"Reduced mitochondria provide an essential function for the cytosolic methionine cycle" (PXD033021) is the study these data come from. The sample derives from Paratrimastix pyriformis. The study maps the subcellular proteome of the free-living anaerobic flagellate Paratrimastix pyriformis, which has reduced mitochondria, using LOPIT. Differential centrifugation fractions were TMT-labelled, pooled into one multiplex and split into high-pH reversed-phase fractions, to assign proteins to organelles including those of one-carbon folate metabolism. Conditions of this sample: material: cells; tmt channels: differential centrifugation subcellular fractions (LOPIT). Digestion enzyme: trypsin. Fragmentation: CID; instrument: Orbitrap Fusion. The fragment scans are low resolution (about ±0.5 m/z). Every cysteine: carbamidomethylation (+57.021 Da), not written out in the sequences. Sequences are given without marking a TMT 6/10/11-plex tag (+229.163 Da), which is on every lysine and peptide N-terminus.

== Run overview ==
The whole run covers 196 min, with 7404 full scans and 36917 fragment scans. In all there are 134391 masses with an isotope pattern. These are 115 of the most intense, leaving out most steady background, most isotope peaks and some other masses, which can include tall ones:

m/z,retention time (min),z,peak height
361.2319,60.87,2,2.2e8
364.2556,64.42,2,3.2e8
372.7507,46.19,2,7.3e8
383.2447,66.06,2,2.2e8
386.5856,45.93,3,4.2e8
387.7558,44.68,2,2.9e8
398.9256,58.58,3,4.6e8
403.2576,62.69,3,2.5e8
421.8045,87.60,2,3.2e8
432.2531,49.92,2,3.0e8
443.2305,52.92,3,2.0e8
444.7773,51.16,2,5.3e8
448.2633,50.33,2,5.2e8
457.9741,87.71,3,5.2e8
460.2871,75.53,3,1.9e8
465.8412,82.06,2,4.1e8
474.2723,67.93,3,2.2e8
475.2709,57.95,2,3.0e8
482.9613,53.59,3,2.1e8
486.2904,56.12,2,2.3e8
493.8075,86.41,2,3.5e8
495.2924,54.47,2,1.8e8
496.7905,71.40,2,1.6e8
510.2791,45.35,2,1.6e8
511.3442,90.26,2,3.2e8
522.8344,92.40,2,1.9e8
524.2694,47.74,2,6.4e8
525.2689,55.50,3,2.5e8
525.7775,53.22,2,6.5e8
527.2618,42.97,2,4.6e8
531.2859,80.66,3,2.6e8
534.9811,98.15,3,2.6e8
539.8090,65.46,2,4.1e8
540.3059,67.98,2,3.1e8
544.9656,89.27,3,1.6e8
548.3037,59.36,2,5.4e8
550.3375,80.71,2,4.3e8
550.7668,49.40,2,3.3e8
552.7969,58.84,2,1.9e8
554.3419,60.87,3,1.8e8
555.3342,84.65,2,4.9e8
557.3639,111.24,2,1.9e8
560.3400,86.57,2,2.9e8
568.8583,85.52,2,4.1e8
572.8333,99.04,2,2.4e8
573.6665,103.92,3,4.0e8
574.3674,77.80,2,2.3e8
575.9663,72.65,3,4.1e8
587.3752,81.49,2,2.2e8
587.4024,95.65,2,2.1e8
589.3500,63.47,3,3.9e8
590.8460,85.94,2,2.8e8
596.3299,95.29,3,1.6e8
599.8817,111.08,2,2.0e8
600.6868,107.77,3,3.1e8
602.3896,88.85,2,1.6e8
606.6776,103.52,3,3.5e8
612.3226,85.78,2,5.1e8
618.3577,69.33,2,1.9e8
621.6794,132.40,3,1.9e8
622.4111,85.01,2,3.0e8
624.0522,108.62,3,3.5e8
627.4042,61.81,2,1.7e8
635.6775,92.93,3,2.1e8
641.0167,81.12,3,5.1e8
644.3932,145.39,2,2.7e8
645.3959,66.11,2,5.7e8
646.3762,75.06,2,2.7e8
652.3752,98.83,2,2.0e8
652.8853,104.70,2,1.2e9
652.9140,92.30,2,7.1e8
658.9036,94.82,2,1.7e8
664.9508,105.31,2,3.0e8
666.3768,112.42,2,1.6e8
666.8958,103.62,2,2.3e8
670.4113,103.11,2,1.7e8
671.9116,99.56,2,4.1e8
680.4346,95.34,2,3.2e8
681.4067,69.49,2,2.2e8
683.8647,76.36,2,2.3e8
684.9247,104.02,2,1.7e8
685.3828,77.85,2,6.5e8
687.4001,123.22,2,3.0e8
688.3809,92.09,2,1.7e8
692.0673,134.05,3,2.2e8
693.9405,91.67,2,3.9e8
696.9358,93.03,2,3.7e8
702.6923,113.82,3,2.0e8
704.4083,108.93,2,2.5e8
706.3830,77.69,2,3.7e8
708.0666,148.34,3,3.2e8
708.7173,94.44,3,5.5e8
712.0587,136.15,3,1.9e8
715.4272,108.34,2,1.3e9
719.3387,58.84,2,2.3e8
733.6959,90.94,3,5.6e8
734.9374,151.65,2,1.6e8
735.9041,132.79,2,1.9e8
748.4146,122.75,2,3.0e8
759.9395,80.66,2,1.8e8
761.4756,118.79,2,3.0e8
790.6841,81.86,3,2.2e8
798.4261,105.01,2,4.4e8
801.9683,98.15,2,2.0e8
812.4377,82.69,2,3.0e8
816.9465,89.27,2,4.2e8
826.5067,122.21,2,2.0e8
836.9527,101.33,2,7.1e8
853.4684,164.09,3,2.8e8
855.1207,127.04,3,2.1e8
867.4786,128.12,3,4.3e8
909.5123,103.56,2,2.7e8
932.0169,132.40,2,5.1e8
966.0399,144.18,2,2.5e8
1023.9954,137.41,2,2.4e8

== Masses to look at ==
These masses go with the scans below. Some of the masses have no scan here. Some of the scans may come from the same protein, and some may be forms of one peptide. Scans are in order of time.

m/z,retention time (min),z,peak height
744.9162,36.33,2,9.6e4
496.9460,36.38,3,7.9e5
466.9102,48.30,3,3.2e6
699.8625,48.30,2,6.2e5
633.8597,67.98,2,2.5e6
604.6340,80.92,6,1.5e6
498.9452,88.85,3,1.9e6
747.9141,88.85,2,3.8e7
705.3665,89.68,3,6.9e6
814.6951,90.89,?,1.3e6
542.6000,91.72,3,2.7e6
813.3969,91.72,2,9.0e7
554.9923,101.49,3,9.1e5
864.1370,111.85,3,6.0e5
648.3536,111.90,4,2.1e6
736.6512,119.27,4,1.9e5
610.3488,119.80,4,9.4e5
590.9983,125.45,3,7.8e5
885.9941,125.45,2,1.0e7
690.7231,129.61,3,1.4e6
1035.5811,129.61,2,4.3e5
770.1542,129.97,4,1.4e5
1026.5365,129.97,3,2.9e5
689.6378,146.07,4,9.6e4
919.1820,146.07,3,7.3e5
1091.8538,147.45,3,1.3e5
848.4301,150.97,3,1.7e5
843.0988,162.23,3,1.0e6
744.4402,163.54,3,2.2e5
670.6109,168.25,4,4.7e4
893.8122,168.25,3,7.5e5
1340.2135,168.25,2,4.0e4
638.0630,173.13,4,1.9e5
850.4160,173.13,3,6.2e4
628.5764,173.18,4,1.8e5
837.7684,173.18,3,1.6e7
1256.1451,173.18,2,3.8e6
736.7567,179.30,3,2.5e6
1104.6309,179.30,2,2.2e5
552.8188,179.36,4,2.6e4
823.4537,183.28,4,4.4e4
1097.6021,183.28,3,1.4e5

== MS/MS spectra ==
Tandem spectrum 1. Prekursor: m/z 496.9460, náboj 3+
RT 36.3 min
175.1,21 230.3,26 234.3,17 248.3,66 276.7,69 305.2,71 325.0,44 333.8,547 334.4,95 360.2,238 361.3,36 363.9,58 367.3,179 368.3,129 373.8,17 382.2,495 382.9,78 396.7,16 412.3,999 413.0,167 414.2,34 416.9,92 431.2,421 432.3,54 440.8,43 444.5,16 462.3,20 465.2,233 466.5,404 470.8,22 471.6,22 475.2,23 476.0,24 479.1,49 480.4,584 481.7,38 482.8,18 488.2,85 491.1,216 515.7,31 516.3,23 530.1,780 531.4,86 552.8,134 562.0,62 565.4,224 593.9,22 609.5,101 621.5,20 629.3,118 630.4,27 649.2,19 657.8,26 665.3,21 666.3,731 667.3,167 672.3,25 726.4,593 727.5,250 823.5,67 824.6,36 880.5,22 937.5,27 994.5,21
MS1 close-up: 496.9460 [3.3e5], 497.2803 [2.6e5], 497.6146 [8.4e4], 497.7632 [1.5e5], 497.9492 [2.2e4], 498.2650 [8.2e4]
Likeliest peptide: HQGGGPPVVAGQR - confident
Source protein: formate--tetrahydrofolate ligase (PAPYR_5119, A0ABQ8ULD5)
Labelled peaks:
175.1: y1
360.2: y3
431.2: y4
629.3: y6
726.4: y7
363.9: y7²⁺
823.5: y8
412.3: y8²⁺
880.5: y9
440.8: y9²⁺
937.5: y10
994.5: y11
562.0: y12²⁺
367.3: b1
248.3: b2²⁺
276.7: b3²⁺
305.2: b4²⁺
666.3: b5
333.8: b5²⁺
382.2: b6²⁺
480.4: b8²⁺
565.4: b10²⁺
593.9: b11²⁺
657.8: b12²⁺
530.1: b9²⁺ or y5
491.1: prec-H2O³⁺
361.3: y3 iso1
432.3: y4 iso1
630.4: y6 iso1
667.3: b5 iso1
727.5: y7 iso1
824.6: y8 iso1

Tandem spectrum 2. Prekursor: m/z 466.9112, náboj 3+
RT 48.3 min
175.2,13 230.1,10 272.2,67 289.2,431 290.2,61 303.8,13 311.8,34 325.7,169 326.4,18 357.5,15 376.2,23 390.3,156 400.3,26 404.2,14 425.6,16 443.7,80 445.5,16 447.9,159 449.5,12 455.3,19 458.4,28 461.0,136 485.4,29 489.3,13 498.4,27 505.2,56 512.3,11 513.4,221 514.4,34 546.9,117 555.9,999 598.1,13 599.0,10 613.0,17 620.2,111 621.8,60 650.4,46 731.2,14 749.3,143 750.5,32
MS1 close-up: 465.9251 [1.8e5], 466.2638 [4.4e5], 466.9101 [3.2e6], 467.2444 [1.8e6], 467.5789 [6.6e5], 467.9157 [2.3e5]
Likeliest peptide: LGIHEDTDNR - confident
Source protein: Heat shock cognate protein 80 (PAPYR_10230, A0ABQ8UAM0)
Labelled peaks:
289.2: y2
505.2: y4
620.2: y5
749.3: y6
443.7: y7²⁺
400.3: b2
513.4: b3
650.4: b4
325.7: b4²⁺
390.3: b5²⁺
447.9: b6²⁺
498.4: b7²⁺
555.9: b8²⁺
272.2: y2-NH3
546.9: b8-H2O²⁺
485.4: a3
461.0: prec-H2O³⁺
514.4: b3 iso1
750.5: y6 iso1

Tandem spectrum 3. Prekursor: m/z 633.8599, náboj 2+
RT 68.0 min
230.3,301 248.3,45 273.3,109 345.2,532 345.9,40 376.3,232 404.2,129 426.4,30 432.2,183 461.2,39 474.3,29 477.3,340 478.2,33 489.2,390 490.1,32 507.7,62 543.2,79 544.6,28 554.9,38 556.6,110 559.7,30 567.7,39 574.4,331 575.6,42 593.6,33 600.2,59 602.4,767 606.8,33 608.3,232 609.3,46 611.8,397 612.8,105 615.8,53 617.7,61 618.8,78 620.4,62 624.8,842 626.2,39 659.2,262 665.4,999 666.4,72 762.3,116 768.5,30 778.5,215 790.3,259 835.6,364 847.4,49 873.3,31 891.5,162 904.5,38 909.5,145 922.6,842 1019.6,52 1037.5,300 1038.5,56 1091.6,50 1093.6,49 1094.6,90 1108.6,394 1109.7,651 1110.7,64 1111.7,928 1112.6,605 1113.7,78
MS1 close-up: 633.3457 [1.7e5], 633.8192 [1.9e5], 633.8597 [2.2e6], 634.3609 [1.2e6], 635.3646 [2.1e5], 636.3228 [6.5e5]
Likeliest peptide: DSGIGMTK - confident
Source protein: Heat shock cognate protein 80 (PAPYR_10230, A0ABQ8UAM0)
Labelled peaks:
376.3: y1
477.3: y2
608.3: y3
665.4: y4
778.5: y5
835.6: y6
922.6: y7
345.2: b1
432.2: b2
489.2: b3
602.4: b4
659.2: b5
790.3: b6
891.5: b7
904.5: y7-H2O
404.2: a2
461.2: a3
762.3: a6
624.8: prec-H2O²⁺
478.2: y2 iso1
490.1: b3 iso1
609.3: y3 iso1
666.4: y4 iso1

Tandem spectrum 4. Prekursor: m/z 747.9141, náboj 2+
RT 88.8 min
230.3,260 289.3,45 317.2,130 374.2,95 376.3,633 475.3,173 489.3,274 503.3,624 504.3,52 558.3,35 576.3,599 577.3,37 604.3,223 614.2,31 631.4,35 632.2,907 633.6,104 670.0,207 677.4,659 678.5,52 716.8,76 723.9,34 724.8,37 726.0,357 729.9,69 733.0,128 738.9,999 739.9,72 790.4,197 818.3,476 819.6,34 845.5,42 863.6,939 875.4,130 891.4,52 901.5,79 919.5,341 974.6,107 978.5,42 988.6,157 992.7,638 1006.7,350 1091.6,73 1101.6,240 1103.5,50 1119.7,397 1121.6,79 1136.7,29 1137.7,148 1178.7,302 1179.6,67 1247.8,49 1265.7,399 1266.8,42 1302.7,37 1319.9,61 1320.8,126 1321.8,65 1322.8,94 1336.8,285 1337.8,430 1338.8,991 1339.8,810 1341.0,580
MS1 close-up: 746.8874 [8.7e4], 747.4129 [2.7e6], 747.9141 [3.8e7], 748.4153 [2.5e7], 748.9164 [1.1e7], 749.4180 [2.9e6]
Likeliest peptide: SGEEWTSLK - confident
Source protein: Heat shock cognate protein 80 (PAPYR_10230, A0ABQ8UAM0)
Labelled peaks:
376.3: y1
489.3: y2
576.3: y3
677.4: y4
863.6: y5
992.7: y6
1121.6: y7
1178.7: y8
317.2: b1
374.2: b2
503.3: b3
632.2: b4
818.3: b5
919.5: b6
1006.7: b7
1119.7: b8
558.3: y3-H2O
845.5: y5-H2O
974.6: y6-H2O
1103.5: y7-H2O
614.2: b4-H2O
901.5: b6-H2O
988.6: b7-H2O
1101.6: b8-H2O
289.3: a1
475.3: a3
604.3: a4
790.4: a5
978.5: a7
1091.6: a8
738.9: prec-H2O²⁺
504.3: b3 iso1
577.3: y3 iso1
678.5: y4 iso1
1179.6: y8 iso1

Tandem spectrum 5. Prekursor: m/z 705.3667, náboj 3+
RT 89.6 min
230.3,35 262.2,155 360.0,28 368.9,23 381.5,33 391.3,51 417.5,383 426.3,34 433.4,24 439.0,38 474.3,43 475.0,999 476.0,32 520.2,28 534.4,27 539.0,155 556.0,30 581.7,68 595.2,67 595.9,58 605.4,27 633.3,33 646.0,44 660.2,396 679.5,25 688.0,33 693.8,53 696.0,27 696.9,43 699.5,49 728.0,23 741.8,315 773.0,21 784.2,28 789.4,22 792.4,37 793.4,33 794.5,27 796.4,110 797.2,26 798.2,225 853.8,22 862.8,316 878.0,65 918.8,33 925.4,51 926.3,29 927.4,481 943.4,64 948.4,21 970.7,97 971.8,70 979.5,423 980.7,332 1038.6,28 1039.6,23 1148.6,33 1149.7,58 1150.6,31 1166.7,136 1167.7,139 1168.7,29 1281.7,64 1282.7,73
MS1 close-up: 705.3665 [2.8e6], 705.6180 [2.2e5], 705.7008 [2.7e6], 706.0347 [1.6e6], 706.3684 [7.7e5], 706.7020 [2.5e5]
Likeliest peptide: MKDDQLEYLEESR - confident
Source protein: Heat shock cognate protein 80 (PAPYR_10230, A0ABQ8UAM0)
Labelled peaks:
262.2: y2
391.3: y3
633.3: y5
796.4: y6
925.4: y7
1038.6: y8
1166.7: y9
1281.7: y10
417.5: b3²⁺
948.4: b4
475.0: b4²⁺
539.0: b5²⁺
660.2: b7²⁺
741.8: b8²⁺
798.2: b9²⁺
862.8: b10²⁺
927.4: b11²⁺
970.7: b12²⁺
797.2: y6 iso1
926.3: y7 iso1
1039.6: y8 iso1

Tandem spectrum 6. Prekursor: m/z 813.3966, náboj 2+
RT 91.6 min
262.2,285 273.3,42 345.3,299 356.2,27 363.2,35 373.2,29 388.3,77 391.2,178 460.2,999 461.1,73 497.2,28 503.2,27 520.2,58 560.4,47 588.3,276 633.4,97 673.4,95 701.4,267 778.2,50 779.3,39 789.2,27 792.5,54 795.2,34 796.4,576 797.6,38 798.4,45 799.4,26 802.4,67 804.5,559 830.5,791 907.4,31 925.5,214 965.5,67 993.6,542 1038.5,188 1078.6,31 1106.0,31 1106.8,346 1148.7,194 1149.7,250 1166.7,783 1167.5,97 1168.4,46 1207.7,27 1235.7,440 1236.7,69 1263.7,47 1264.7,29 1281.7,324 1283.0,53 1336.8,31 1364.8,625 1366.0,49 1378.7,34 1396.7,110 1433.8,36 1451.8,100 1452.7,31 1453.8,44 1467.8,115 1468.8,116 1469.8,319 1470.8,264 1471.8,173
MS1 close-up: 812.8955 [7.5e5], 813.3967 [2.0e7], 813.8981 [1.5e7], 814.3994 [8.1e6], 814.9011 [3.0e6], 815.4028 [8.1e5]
Against scan 5, this peptide measures about 488.30 Da lighter. Shared peaks include scan 5's y2, y3, y5, y6, y7, y8, y9 and y10. Moved by the same mass: that scan's b4 to 460.2 (b2 here).
Likeliest peptide: DDQLEYLEESR - confident
Source protein: Heat shock cognate protein 80 (PAPYR_10230, A0ABQ8UAM0)
Labelled peaks:
262.2: y2
391.2: y3
520.2: y4
633.4: y5
796.4: y6
925.5: y7
1038.5: y8
1166.7: y9
1281.7: y10
345.3: b1
460.2: b2
588.3: b3
701.4: b4
830.5: b5
993.6: b6
1106.8: b7
1235.7: b8
1364.8: b9
1451.8: b10
373.2: y3-H2O
503.2: y4-NH3
907.4: y7-H2O
1148.7: y9-H2O
1149.7: y9-NH3
1263.7: y10-H2O
1433.8: b10-H2O
560.4: a3
673.4: a4
965.5: a6
1078.6: a7
1207.7: a8
1336.8: a9
804.5: prec-H2O²⁺
461.1: b2 iso1
1167.5: y9 iso1
1236.7: b8 iso1
1452.7: b10 iso1

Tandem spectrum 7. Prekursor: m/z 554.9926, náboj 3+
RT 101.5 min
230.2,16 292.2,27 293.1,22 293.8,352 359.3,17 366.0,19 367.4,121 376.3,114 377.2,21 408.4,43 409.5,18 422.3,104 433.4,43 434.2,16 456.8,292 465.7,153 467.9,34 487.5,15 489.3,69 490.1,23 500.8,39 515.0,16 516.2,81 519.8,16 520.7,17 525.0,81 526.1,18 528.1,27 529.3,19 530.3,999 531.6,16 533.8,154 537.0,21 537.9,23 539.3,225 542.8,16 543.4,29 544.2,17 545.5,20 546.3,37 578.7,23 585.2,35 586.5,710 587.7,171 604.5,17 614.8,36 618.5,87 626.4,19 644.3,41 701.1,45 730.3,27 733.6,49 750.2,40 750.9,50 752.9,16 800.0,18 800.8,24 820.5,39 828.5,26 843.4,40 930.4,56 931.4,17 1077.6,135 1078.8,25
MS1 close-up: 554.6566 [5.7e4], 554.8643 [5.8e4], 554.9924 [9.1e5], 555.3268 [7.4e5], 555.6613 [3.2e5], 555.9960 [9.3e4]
Likeliest peptide: HSEFISFPIK - confident
Source protein: Heat shock cognate protein 80 (PAPYR_10230, A0ABQ8UAM0)
Labelled peaks:
376.3: y1
489.3: y2
586.5: y3
293.8: y3²⁺
733.6: y4
820.5: y5
367.4: b1
292.2: b3²⁺
730.3: b4
843.4: b5
422.3: b5²⁺
930.4: b6
465.7: b6²⁺
1077.6: b7
539.3: b7²⁺
644.3: b9²⁺
456.8: b6-H2O²⁺
530.3: b7-H2O²⁺
377.2: y1 iso1
490.1: y2 iso1
587.7: y3 iso1
931.4: b6 iso1
1078.8: b7 iso1

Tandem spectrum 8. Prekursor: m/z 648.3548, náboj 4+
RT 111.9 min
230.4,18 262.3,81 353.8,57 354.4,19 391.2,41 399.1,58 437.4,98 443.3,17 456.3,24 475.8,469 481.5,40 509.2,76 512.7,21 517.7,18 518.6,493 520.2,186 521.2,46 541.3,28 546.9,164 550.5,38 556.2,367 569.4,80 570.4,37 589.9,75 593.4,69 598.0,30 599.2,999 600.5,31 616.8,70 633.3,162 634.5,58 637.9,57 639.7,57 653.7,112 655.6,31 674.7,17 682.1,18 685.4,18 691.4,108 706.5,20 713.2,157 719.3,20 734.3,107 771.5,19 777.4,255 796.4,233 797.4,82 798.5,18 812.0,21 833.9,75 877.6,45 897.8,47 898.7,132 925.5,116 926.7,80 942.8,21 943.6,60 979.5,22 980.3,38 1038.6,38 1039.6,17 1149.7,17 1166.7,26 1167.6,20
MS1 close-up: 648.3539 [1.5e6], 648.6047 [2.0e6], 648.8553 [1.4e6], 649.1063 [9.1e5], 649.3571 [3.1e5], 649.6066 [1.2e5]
Compared with scan 5, this peptide measures about 476.31 Da heavier. The peaks in common include that scan's y2, y3, y5, y6, y7, y8 and y9. Moved by the same mass, divided by the ion's charge: scan 5's b4²⁺ to 713.2 (b8²⁺ here), b8²⁺ to 979.5 (b12²⁺ here).
Likeliest peptide: IILHMKDDQLEYLEESR - confident
Source protein: Heat shock cognate protein 80 (PAPYR_10230, A0ABQ8UAM0)
Labelled peaks:
262.3: y2
391.2: y3
520.2: y4
633.3: y5
796.4: y6
925.5: y7
1038.6: y8
1166.7: y9
877.6: y12²⁺
456.3: b2
569.4: b3
706.5: b4
353.8: b4²⁺
598.0: b6²⁺
713.2: b8²⁺
475.8: b8³⁺
518.6: b9³⁺
556.2: b10³⁺
599.2: b11³⁺
979.5: b12²⁺
653.7: b12³⁺
691.4: b13³⁺
734.3: b14³⁺
777.4: b9²⁺ or b15³⁺
521.2: y4 iso1
570.4: b3 iso1
634.5: y5 iso1
797.4: y6 iso1
1039.6: y8 iso1
1167.6: y9 iso1

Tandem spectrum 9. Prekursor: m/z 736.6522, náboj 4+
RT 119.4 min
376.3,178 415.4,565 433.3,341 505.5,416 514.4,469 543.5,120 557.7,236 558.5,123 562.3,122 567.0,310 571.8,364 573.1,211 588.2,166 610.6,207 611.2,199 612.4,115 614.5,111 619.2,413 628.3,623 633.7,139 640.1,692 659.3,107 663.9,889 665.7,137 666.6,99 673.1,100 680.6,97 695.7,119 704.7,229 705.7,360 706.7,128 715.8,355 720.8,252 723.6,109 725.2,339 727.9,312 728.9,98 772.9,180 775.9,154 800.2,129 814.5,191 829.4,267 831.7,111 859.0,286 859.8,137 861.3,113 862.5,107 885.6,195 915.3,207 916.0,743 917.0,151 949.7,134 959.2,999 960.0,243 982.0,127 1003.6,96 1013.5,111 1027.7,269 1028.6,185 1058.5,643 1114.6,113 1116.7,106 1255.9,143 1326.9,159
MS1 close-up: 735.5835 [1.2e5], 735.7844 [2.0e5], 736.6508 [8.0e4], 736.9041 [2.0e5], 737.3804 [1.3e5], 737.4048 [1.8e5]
Likeliest peptide: LADRPN[+0.9840]GNYVDVTAISPTPLGEGK - leaning or LADRPNGN[+0.9840]YVDVTAISPTPLGEGK - doubtful
Source protein: formate--tetrahydrofolate ligase (PAPYR_5119, A0ABQ8ULD5), if the peptide is right
Labelled peaks, assuming the first:
376.3: y1
433.3: y2
562.3: y3
619.2: y4
829.4: y6
1027.7: y8
514.4: y8²⁺
1114.6: y9
614.5: y10²⁺
723.6: b11²⁺
772.9: b12²⁺
859.0: b14²⁺
915.3: b15²⁺
959.2: b16²⁺
1058.5: b18²⁺
814.5: b13-H2O²⁺
415.4: y6²⁺ or y2-H2O
1028.6: y8 iso1

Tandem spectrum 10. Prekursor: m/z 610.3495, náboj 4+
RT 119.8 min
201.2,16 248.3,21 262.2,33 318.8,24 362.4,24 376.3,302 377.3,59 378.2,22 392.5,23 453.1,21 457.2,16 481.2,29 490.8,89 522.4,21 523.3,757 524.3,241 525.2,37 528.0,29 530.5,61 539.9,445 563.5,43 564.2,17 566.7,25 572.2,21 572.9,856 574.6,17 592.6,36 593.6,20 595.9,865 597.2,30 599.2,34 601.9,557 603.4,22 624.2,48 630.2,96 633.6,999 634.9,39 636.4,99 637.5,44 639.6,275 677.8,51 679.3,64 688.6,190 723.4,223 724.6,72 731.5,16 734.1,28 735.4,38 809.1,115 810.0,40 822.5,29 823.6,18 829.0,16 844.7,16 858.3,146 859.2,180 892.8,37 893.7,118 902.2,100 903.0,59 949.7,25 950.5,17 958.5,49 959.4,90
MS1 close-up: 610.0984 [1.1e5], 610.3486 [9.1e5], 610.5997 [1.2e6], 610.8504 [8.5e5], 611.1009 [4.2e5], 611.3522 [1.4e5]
Likeliest peptide: no peptide assigned

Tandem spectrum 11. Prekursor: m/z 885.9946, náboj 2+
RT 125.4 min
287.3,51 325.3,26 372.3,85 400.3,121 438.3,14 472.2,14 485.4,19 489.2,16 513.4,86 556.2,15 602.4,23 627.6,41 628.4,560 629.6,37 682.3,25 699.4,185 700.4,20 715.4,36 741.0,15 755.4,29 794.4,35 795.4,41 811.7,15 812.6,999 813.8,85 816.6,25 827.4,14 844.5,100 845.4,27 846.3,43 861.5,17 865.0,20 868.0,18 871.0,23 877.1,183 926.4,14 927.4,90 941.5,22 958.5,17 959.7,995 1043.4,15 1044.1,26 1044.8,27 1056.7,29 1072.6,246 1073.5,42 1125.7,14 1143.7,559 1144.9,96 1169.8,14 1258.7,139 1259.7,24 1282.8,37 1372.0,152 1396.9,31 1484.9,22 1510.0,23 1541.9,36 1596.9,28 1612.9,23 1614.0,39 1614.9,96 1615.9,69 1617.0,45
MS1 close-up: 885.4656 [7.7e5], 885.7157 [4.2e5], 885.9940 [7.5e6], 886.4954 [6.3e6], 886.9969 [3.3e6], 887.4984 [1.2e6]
Likeliest peptide: GIIDSEDLPLNISR - confident
Source protein: Heat shock cognate protein 80 (PAPYR_10230, A0ABQ8UAM0)
Labelled peaks:
602.4: y5
699.4: y6
812.6: y7
927.4: y8
1056.7: y9
1143.7: y10
1258.7: y11
1484.9: y13
287.3: b1
400.3: b2
513.4: b3
628.4: b4
715.4: b5
844.5: b6
959.7: b7
1072.6: b8
1282.8: b10
1396.9: b11
1510.0: b12
1596.9: b13
795.4: y7-NH3
1125.7: y10-H2O
941.5: b7-H2O
372.3: a2
485.4: a3
816.6: a6
877.1: prec-H2O²⁺
700.4: y6 iso1
845.4: b6 iso1
1073.5: b8 iso1
1144.9: y10 iso1
1259.7: y11 iso1

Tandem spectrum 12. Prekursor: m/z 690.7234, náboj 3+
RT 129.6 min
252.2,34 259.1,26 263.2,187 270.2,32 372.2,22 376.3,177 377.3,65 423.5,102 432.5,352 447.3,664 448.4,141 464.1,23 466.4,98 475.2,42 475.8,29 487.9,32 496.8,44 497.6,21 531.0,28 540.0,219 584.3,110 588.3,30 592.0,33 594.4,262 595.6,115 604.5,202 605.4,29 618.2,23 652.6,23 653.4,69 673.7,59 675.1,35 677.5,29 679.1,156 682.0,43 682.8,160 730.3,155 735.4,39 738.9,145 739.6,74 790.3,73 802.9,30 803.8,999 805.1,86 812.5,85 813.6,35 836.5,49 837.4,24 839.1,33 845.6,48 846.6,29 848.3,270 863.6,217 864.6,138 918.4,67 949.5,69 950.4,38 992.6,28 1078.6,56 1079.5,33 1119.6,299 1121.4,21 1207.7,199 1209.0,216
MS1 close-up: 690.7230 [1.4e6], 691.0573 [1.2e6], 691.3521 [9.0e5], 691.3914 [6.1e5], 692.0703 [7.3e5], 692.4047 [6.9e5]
Likeliest peptide: LTSGFTLEEPATFAK - confident
Source protein: Heat shock cognate protein 80 (PAPYR_10230, A0ABQ8UAM0)
Labelled peaks:
376.3: y1
447.3: y2
594.4: y3
863.6: y6
432.5: y6²⁺
992.6: y7
496.8: y7²⁺
588.3: b4
735.4: b5
836.5: b6
949.5: b7
1078.6: b8
540.0: b8²⁺
1207.7: b9
604.5: b9²⁺
738.9: b12²⁺
812.5: b13²⁺
848.3: b14²⁺
677.5: y4-H2O
845.6: y6-H2O
805.1: y13-H2O²⁺
466.4: b7-H2O²⁺
803.8: b13-H2O²⁺
377.3: y1 iso1
448.4: y2 iso1
837.4: b6 iso1
950.4: b7 iso1
1079.5: b8 iso1

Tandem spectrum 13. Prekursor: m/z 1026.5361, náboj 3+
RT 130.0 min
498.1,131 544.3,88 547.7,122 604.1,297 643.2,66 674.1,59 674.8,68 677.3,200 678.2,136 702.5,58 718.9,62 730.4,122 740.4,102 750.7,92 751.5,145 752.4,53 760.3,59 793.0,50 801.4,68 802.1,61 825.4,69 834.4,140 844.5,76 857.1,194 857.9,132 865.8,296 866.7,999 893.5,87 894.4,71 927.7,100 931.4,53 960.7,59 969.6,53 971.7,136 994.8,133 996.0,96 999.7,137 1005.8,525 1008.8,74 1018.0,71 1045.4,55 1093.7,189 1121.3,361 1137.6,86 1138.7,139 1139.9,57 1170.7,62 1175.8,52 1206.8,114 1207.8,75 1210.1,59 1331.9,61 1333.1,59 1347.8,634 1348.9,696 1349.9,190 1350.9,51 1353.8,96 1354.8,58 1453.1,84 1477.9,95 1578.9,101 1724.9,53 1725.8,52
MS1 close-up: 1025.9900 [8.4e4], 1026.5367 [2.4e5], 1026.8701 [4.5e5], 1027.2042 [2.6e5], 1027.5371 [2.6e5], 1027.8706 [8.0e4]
Likeliest peptide: KDYEVLFM[+15.9949]TEPIDEYSVQQLR - confident
Source protein: Heat shock cognate protein 80 (PAPYR_10230, A0ABQ8UAM0)
Labelled peaks:
544.3: y4
730.4: y6
893.5: y7
1137.6: y9
1347.8: y11
1724.9: y14
702.5: b2
498.1: b4²⁺
1093.7: b5
547.7: b5²⁺
1206.8: b6
604.1: b6²⁺
1353.8: b7
1331.9: b18²⁺
927.7: y15-H2O²⁺
857.1: b10-H2O²⁺
1207.8: b6 iso1
1354.8: b7 iso1
1725.8: y14 iso1

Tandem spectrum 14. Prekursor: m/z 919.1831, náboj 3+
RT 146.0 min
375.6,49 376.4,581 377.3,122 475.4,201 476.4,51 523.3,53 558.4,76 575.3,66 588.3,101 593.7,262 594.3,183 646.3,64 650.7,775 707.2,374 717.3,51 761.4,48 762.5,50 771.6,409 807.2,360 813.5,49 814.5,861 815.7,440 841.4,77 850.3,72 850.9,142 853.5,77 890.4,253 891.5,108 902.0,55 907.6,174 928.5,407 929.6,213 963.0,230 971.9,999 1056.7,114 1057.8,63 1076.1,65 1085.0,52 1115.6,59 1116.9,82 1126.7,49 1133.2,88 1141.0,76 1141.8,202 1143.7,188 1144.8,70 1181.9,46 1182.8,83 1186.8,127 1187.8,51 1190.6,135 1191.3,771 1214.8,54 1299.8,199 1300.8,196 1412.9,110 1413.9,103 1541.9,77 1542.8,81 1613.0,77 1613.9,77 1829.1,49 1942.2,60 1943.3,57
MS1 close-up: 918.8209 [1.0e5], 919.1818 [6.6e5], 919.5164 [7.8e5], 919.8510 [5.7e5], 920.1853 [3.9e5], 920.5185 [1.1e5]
Likeliest peptide: FVVADEPQAILEASQNPELVK - confident
Source protein: Dynein heavy chain 5 (PAPYR_5946, A0ABQ8UM14)
Labelled peaks:
376.4: y1
475.4: y2
588.3: y3
814.5: y5
928.5: y6
1056.7: y7
1143.7: y8
1214.8: y9
646.3: b4
761.4: b5
890.4: b6
1115.6: b8
1186.8: b9
1299.8: b10
650.7: b10²⁺
1412.9: b11
707.2: b11²⁺
1541.9: b12
771.6: b12²⁺
1613.0: b13
807.2: b13²⁺
850.9: b14²⁺
1942.2: b16
971.9: b16²⁺
1126.7: y8-NH3
762.5: b12-H2O²⁺
1190.6: b20²⁺ or y20²⁺
891.5: b6 iso1
929.6: y6 iso1
1057.8: y7 iso1
1144.8: y8 iso1
1187.8: b9 iso1
1300.8: b10 iso1
1413.9: b11 iso1
1542.8: b12 iso1
1613.9: b13 iso1
1943.3: b16 iso1

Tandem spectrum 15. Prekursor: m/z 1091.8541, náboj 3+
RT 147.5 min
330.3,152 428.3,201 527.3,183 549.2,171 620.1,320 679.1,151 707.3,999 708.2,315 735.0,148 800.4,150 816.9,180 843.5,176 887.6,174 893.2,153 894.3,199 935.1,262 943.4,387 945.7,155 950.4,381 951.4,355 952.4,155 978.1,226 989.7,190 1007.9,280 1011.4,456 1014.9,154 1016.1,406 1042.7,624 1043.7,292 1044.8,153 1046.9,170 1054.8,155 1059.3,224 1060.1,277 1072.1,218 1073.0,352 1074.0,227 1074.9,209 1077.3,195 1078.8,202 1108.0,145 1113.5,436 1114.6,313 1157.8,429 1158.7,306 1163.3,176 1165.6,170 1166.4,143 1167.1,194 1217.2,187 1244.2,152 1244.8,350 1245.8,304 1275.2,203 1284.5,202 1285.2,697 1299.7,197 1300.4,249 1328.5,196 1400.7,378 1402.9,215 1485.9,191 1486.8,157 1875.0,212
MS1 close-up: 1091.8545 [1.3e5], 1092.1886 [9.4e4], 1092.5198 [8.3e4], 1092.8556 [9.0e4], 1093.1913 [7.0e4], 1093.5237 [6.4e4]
Likeliest peptide: VVVSN[+0.9840]TLVDSPCCLVTGEYGWSANMER - fairly confident
Source protein: Heat shock cognate protein 80 (PAPYR_10230, A0ABQ8UAM0)
Labelled peaks:
549.2: y4
620.1: y5
707.3: y6
893.2: y7
950.4: y8
1113.5: y9
1299.7: y11
1400.7: y12
1059.3: y18²⁺
428.3: b2
527.3: b3
943.4: b7
1042.7: b8
1157.8: b9
1244.8: b10
1284.5: b21²⁺
1485.9: b25²⁺
1007.9: b17-H2O²⁺
1072.1: b18-H2O²⁺
1275.2: b21-H2O²⁺
708.2: y6 iso1
1043.7: b8 iso1
1114.6: y9 iso1
1158.7: b9 iso1
1245.8: b10 iso1

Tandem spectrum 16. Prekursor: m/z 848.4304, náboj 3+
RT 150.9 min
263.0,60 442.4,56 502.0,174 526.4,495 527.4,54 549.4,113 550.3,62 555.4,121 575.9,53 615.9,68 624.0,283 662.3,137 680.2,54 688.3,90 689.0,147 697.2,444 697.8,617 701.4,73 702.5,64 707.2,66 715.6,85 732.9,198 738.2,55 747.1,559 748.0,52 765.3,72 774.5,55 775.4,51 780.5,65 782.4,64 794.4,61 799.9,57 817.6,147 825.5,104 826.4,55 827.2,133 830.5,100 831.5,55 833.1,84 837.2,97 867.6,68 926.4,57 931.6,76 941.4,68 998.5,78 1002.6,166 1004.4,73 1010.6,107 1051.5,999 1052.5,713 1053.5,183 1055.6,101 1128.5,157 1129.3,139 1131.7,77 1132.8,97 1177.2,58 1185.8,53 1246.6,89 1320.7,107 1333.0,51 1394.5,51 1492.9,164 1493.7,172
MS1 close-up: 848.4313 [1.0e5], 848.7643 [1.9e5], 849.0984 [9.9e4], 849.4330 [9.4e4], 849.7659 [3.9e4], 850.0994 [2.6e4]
Likeliest peptide: VLIM[+15.9949]DNAEDM[+15.9949]VPEYLNFIR - confident
Source protein: Heat shock cognate protein 80 (PAPYR_10230, A0ABQ8UAM0)
Labelled peaks:
549.4: y4
662.3: y5
825.5: y6
526.4: y8²⁺
575.9: y9²⁺
707.2: y11²⁺
442.4: b2
555.4: b3
817.6: b5
931.6: b6
1002.6: b7
502.0: b7²⁺
1131.7: b8
1246.6: b9
624.0: b9²⁺
697.2: b10²⁺
1492.9: b11
747.1: b11²⁺
941.4: b14²⁺
1128.5: b17²⁺
688.3: b10-H2O²⁺
1051.5: y8 or y17²⁺
826.4: y6 iso1
1493.7: b11 iso1

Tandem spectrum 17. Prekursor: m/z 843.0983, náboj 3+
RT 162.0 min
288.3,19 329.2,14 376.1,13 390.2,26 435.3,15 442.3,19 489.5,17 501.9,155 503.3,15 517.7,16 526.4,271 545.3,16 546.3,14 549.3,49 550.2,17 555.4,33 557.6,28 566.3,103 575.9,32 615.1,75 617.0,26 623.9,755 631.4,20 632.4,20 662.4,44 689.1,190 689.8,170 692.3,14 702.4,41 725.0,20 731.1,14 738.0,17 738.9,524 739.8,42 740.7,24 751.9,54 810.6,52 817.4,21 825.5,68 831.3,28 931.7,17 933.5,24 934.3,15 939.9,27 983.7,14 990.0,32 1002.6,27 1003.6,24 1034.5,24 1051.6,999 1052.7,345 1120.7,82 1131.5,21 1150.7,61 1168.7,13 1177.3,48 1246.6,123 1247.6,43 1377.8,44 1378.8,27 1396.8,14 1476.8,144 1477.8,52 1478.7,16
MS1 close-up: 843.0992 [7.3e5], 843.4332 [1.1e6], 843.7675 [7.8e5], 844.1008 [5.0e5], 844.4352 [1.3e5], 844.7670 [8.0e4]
Compared with scan 16, this peptide measures about 16.00 Da lighter. Shared peaks include that scan's b8, b9, b9²⁺, y4, y5, y6, y8²⁺ and y9²⁺. Shifted by that mass, divided by the ion's charge: scan 16's b10²⁺ to 689.1, b11 to 1476.8, b11²⁺ to 738.9, b14²⁺ to 933.5, b17²⁺ to 1120.7.
Likeliest peptide: VLIM[+15.9949]DNAEDMVPEYLNFIR - confident
Source protein: Heat shock cognate protein 80 (PAPYR_10230, A0ABQ8UAM0)
Labelled peaks:
435.3: y3
549.3: y4
662.4: y5
825.5: y6
1051.6: y8
526.4: y8²⁺
1150.7: y9
575.9: y9²⁺
329.2: b1
442.3: b2
555.4: b3
702.4: b4
817.4: b5
1002.6: b7
501.9: b7²⁺
1131.5: b8
566.3: b8²⁺
1246.6: b9
623.9: b9²⁺
689.1: b10²⁺
1476.8: b11
738.9: b11²⁺
933.5: b14²⁺
990.0: b15²⁺
1120.7: b17²⁺
1177.3: b18²⁺
550.2: y4 iso1
1052.7: y8 iso1
1247.6: b9 iso1
1477.8: b11 iso1

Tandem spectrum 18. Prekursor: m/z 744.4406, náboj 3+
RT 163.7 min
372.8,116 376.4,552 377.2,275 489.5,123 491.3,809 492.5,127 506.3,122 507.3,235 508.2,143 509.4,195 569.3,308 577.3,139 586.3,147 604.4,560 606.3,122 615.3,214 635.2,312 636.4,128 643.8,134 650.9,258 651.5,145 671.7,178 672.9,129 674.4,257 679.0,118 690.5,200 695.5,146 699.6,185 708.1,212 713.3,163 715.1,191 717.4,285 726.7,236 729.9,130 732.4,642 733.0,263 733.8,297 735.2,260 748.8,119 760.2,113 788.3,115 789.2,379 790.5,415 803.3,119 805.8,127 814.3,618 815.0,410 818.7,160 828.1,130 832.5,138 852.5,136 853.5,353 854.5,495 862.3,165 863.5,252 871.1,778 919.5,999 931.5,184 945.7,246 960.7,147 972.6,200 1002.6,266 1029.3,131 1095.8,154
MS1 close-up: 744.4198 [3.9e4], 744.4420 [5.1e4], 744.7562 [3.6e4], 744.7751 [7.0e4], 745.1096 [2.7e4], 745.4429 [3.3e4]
Likeliest peptide: AFLLASLGPGDATALLDK - confident
Source protein: UvrD-like helicase ATP-binding domain-containing protein (PAPYR_3651, A0ABQ8UM44)
Labelled peaks:
376.4: y1
491.3: y2
604.4: y3
717.4: y4
960.7: y7
615.3: y10²⁺
643.8: y11²⁺
674.4: b4
832.5: b6
1002.6: b8
814.3: b15²⁺
871.1: b16²⁺
919.5: b17-H2O²⁺
492.5: y2 iso1

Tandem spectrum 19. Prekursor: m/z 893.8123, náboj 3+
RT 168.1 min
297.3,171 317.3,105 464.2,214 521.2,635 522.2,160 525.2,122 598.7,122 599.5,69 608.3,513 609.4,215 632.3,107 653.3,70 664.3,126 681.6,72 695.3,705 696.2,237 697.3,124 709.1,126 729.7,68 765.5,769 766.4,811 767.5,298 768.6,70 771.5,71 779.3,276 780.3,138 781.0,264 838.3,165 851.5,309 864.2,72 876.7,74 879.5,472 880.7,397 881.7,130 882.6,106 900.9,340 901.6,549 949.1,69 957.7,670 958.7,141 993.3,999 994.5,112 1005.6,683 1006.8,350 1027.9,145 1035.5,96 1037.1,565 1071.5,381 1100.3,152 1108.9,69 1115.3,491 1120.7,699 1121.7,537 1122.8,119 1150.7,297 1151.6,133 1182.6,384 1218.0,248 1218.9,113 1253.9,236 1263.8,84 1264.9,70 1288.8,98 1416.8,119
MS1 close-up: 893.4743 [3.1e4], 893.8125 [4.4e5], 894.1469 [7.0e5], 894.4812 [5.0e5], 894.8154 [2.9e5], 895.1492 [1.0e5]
Likeliest peptide: VSESFLLDPAQIDGVIASSGFAAR - confident
Source protein: Dynein heavy chain 5 (PAPYR_5946, A0ABQ8UM14)
Labelled peaks:
317.3: y3
464.2: y4
521.2: y5
608.3: y6
695.3: y7
766.4: y8
879.5: y9
1035.5: y11
1150.7: y12
1263.8: y13
838.3: y17²⁺
779.3: b5
1005.6: b7
1120.7: b8
1288.8: b10
1416.8: b11
765.5: b12²⁺
851.5: b14²⁺
900.9: b15²⁺
957.7: b16²⁺
993.3: b17²⁺
1108.9: b20²⁺
1182.6: b21²⁺
1218.0: b22²⁺
771.5: y16-H2O²⁺
632.3: b4 or y13²⁺
522.2: y5 iso1
609.4: y6 iso1
696.2: y7 iso1
767.5: y8 iso1
780.3: b5 iso1
1006.8: b7 iso1
1121.7: b8 iso1
1151.6: y12 iso1
1264.9: y13 iso1

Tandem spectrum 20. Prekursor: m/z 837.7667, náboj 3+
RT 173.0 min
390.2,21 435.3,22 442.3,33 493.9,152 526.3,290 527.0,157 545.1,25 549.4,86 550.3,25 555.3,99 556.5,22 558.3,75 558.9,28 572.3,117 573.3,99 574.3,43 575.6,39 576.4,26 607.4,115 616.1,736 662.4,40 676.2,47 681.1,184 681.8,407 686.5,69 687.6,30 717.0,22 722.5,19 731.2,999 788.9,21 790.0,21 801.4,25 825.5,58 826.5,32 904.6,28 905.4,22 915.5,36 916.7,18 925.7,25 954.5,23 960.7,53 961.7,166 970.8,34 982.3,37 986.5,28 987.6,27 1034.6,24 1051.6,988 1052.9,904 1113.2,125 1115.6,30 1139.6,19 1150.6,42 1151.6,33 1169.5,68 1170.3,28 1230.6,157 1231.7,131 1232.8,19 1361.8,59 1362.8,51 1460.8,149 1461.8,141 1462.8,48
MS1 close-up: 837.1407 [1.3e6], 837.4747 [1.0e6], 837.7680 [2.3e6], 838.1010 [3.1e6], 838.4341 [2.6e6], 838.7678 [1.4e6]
Relative to scan 17, the neutral mass is about 15.99 Da lighter. Recurring here: scan 17's b2, y3, y4, y5, y6, y8, y8²⁺ and y9. Shifted by that mass, divided by the ion's charge: scan 17's b4 to 686.5, b5 to 801.4, b7 to 986.5, b7²⁺ to 493.9, b8 to 1115.6.
Likeliest peptide: VLIMDNAEDMVPEYLNFIR - confident
Source protein: Heat shock cognate protein 80 (PAPYR_10230, A0ABQ8UAM0)
Labelled peaks:
435.3: y3
549.4: y4
662.4: y5
825.5: y6
954.5: y7
1051.6: y8
526.3: y8²⁺
1150.6: y9
442.3: b2
686.5: b4
801.4: b5
915.5: b6
986.5: b7
493.9: b7²⁺
1115.6: b8
1230.6: b9
616.1: b9²⁺
1361.8: b10
681.8: b10²⁺
1460.8: b11
731.2: b11²⁺
925.7: b14²⁺
1034.6: y8-NH3
790.0: y13-H2O²⁺
550.3: y4 iso1
687.6: b4 iso1
826.5: y6 iso1
916.7: b6 iso1
1151.6: y9 iso1
1231.7: b9 iso1
1362.8: b10 iso1
1461.8: b11 iso1

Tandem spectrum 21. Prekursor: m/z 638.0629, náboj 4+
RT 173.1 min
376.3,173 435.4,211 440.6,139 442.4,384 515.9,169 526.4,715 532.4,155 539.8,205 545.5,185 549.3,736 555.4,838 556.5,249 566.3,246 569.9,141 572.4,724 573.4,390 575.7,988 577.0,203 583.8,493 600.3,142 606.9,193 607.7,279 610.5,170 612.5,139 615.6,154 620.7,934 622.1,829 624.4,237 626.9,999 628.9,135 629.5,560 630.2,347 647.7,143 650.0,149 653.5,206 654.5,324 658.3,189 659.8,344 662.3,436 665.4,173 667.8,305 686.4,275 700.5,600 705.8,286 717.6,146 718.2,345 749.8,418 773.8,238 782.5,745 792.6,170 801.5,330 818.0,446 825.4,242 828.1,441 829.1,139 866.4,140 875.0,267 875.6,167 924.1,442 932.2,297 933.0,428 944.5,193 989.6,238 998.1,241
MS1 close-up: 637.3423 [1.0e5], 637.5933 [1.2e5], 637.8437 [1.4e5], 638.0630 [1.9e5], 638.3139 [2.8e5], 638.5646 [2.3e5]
Compared with scan 20, this peptide measures about 37.94 Da heavier. Shared peaks include scan 20's b2, b4, b5, y3, y4, y5, y6 and y8²⁺. Shifted by that mass, divided by the ion's charge: that scan's b10²⁺ to 700.5, b11²⁺ to 749.8, b14²⁺ to 944.5.
Likeliest peptide: VLIMDNAEDMVPEYLNFIR with a calcium ion in place of two protons (+37.947 Da) (unlocalised) - fairly confident
Source protein: Heat shock cognate protein 80 (PAPYR_10230, A0ABQ8UAM0)
Labelled peaks:
435.4: y3
549.3: y4
662.3: y5
825.4: y6
526.4: y8²⁺
575.7: y9²⁺
718.2: y11²⁺
782.5: y12²⁺
818.0: y13²⁺
875.0: y14²⁺
998.1: y16²⁺
442.4: b2
555.4: b3
686.4: b4
801.5: b5
700.5: b10²⁺
749.8: b11²⁺
944.5: b14²⁺
556.5: b3 iso1

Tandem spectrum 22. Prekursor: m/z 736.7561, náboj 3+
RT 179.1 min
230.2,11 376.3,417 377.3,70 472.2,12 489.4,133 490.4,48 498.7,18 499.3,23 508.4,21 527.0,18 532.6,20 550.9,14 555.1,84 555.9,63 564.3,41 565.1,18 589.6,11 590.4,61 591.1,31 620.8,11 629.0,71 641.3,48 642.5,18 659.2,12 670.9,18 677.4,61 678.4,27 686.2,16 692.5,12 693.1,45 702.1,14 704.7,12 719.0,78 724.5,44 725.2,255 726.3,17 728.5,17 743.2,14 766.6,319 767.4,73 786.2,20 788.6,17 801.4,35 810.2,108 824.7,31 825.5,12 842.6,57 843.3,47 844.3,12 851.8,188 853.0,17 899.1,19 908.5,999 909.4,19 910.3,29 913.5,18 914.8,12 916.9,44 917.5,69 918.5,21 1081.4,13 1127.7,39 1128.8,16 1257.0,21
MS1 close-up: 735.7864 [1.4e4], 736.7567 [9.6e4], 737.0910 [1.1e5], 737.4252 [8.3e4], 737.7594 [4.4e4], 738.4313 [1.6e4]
Likeliest peptide: LEDVVQTIEQFSTLK - confident
Source protein: Dynein heavy chain 5 (PAPYR_5946, A0ABQ8UM14)
Labelled peaks:
376.3: y1
489.4: y2
590.4: y3
677.4: y4
1127.7: b8
564.3: b8²⁺
629.0: b9²⁺
693.1: b10²⁺
766.6: b11²⁺
810.2: b12²⁺
555.1: b8-H2O²⁺
908.5: b14-H2O²⁺
851.8: b13-H2O²⁺ or b13-NH3²⁺
377.3: y1 iso1
490.4: y2 iso1
678.4: y4 iso1
1128.8: b8 iso1

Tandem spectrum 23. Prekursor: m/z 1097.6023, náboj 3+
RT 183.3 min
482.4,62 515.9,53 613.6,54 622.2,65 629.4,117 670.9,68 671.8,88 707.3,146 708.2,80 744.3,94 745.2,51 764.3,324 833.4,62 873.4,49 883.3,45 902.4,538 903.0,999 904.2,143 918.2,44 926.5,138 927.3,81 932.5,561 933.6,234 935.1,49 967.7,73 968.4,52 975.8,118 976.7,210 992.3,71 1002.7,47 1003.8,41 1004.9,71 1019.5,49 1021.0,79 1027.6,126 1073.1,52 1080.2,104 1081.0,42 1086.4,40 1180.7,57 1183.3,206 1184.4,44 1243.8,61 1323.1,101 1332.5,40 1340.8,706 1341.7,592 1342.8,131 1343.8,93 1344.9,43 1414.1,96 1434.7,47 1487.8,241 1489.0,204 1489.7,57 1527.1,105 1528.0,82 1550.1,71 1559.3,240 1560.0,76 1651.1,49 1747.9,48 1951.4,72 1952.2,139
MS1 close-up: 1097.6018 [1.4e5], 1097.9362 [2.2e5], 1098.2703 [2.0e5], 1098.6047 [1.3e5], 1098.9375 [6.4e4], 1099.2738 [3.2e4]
Likeliest peptide: NATLFGVPTLVAINYFPTDTPAEIELVR - confident
Source protein: formate--tetrahydrofolate ligase (PAPYR_5119, A0ABQ8ULD5)
Labelled peaks:
926.5: y8
1027.6: y9
1340.8: y12
670.9: y12²⁺
1487.8: y13
744.3: y13²⁺
1081.0: y19²⁺
833.4: b6
932.5: b7
1243.8: b10
1527.1: b13
764.3: b13²⁺
902.4: b15²⁺
1183.3: b20²⁺
1559.3: b27²⁺
1747.9: y15-NH3
1550.1: b27-H2O²⁺
629.4: y5 or b4
927.3: y8 iso1
933.6: b7 iso1
1341.7: y12 iso1
1489.0: y13 iso1
1528.0: b13 iso1

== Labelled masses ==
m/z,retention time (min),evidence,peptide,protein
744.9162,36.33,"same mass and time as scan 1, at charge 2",HQGGGPPVVAGQR,formate--tetrahydrofolate ligase (A0ABQ8ULD5)
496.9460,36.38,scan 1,HQGGGPPVVAGQR,formate--tetrahydrofolate ligase (A0ABQ8ULD5)
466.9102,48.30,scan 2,LGIHEDTDNR,Heat shock cognate protein 80 (A0ABQ8UAM0)
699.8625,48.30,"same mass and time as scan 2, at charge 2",LGIHEDTDNR,Heat shock cognate protein 80 (A0ABQ8UAM0)
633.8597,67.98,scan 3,DSGIGMTK,Heat shock cognate protein 80 (A0ABQ8UAM0)
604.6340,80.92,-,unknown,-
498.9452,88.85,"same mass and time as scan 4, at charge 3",SGEEWTSLK,Heat shock cognate protein 80 (A0ABQ8UAM0)
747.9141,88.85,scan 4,SGEEWTSLK,Heat shock cognate protein 80 (A0ABQ8UAM0)
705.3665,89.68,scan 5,MKDDQLEYLEESR,Heat shock cognate protein 80 (A0ABQ8UAM0)
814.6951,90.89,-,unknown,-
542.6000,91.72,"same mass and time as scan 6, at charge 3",DDQLEYLEESR,Heat shock cognate protein 80 (A0ABQ8UAM0)
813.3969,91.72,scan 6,DDQLEYLEESR,Heat shock cognate protein 80 (A0ABQ8UAM0)
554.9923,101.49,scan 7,HSEFISFPIK,Heat shock cognate protein 80 (A0ABQ8UAM0)
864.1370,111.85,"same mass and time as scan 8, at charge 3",IILHMKDDQLEYLEESR,Heat shock cognate protein 80 (A0ABQ8UAM0)
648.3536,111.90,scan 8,IILHMKDDQLEYLEESR,Heat shock cognate protein 80 (A0ABQ8UAM0)
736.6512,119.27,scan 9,LADRPN[+0.9840]GNYVDVTAISPTPLGEGK (uncertain),"formate--tetrahydrofolate ligase (A0ABQ8ULD5), if the peptide is right"
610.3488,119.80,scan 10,unknown,-
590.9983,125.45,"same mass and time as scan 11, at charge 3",GIIDSEDLPLNISR,Heat shock cognate protein 80 (A0ABQ8UAM0)
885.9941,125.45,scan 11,GIIDSEDLPLNISR,Heat shock cognate protein 80 (A0ABQ8UAM0)
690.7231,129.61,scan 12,LTSGFTLEEPATFAK,Heat shock cognate protein 80 (A0ABQ8UAM0)
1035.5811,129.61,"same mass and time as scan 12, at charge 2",LTSGFTLEEPATFAK,Heat shock cognate protein 80 (A0ABQ8UAM0)
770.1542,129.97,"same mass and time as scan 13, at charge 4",KDYEVLFM[+15.9949]TEPIDEYSVQQLR,Heat shock cognate protein 80 (A0ABQ8UAM0)
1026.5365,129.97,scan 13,KDYEVLFM[+15.9949]TEPIDEYSVQQLR,Heat shock cognate protein 80 (A0ABQ8UAM0)
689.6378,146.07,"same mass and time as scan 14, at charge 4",FVVADEPQAILEASQNPELVK,Dynein heavy chain 5 (A0ABQ8UM14)
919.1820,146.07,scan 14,FVVADEPQAILEASQNPELVK,Dynein heavy chain 5 (A0ABQ8UM14)
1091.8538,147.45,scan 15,VVVSN[+0.9840]TLVDSPCCLVTGEYGWSANMER,Heat shock cognate protein 80 (A0ABQ8UAM0)
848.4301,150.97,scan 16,VLIM[+15.9949]DNAEDM[+15.9949]VPEYLNFIR,Heat shock cognate protein 80 (A0ABQ8UAM0)
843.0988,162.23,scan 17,VLIM[+15.9949]DNAEDMVPEYLNFIR,Heat shock cognate protein 80 (A0ABQ8UAM0)
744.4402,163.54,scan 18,AFLLASLGPGDATALLDK,UvrD-like helicase ATP-binding domain-containing protein (A0ABQ8UM44)
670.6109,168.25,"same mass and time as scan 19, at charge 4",VSESFLLDPAQIDGVIASSGFAAR,Dynein heavy chain 5 (A0ABQ8UM14)
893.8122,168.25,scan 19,VSESFLLDPAQIDGVIASSGFAAR,Dynein heavy chain 5 (A0ABQ8UM14)
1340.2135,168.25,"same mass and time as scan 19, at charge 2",VSESFLLDPAQIDGVIASSGFAAR,Dynein heavy chain 5 (A0ABQ8UM14)
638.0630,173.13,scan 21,"VLIMDNAEDMVPEYLNFIR, carrying a calcium ion in place of two protons (+37.947 Da) at an undetermined site",Heat shock cognate protein 80 (A0ABQ8UAM0)
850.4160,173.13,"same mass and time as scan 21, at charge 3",VLIMDNAEDMVPEYLNFIR with a calcium ion in place of two protons (+37.947 Da) (unlocalised),Heat shock cognate protein 80 (A0ABQ8UAM0)
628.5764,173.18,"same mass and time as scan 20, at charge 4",VLIMDNAEDMVPEYLNFIR,Heat shock cognate protein 80 (A0ABQ8UAM0)
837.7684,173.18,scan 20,VLIMDNAEDMVPEYLNFIR,Heat shock cognate protein 80 (A0ABQ8UAM0)
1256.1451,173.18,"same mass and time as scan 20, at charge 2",VLIMDNAEDMVPEYLNFIR,Heat shock cognate protein 80 (A0ABQ8UAM0)
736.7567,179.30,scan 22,LEDVVQTIEQFSTLK,Dynein heavy chain 5 (A0ABQ8UM14)
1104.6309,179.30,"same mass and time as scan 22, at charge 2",LEDVVQTIEQFSTLK,Dynein heavy chain 5 (A0ABQ8UM14)
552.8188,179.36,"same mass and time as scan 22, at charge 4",LEDVVQTIEQFSTLK,Dynein heavy chain 5 (A0ABQ8UM14)
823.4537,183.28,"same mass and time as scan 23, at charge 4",NATLFGVPTLVAINYFPTDTPAEIELVR,formate--tetrahydrofolate ligase (A0ABQ8ULD5)
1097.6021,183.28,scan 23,NATLFGVPTLVAINYFPTDTPAEIELVR,formate--tetrahydrofolate ligase (A0ABQ8ULD5)

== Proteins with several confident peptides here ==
- Scans 1 and 23: 2 peptides of formate--tetrahydrofolate ligase (PAPYR_5119, A0ABQ8ULD5). These scans cover residues 455-467 and 493-520 of its 684 residues. Scan 9 may belong here too.
- Scans 2, 3, 4, 5, 6, 7, 8, 11, 12, 13, 15, 16, 17, 20 and 21: 12 peptides of Heat shock cognate protein 80 (PAPYR_10230, A0ABQ8UAM0). These scans cover residues 83-90, 177-193, 201-210, 345-377, 424-433, 447-455, 491-511, 563-589 and 649-663 of its 721 residues.
- Scans 14, 19 and 22: 3 peptides of Dynein heavy chain 5 (PAPYR_5946, A0ABQ8UM14). These scans cover residues 50-73, 211-231 and 462-476 of its 512 residues.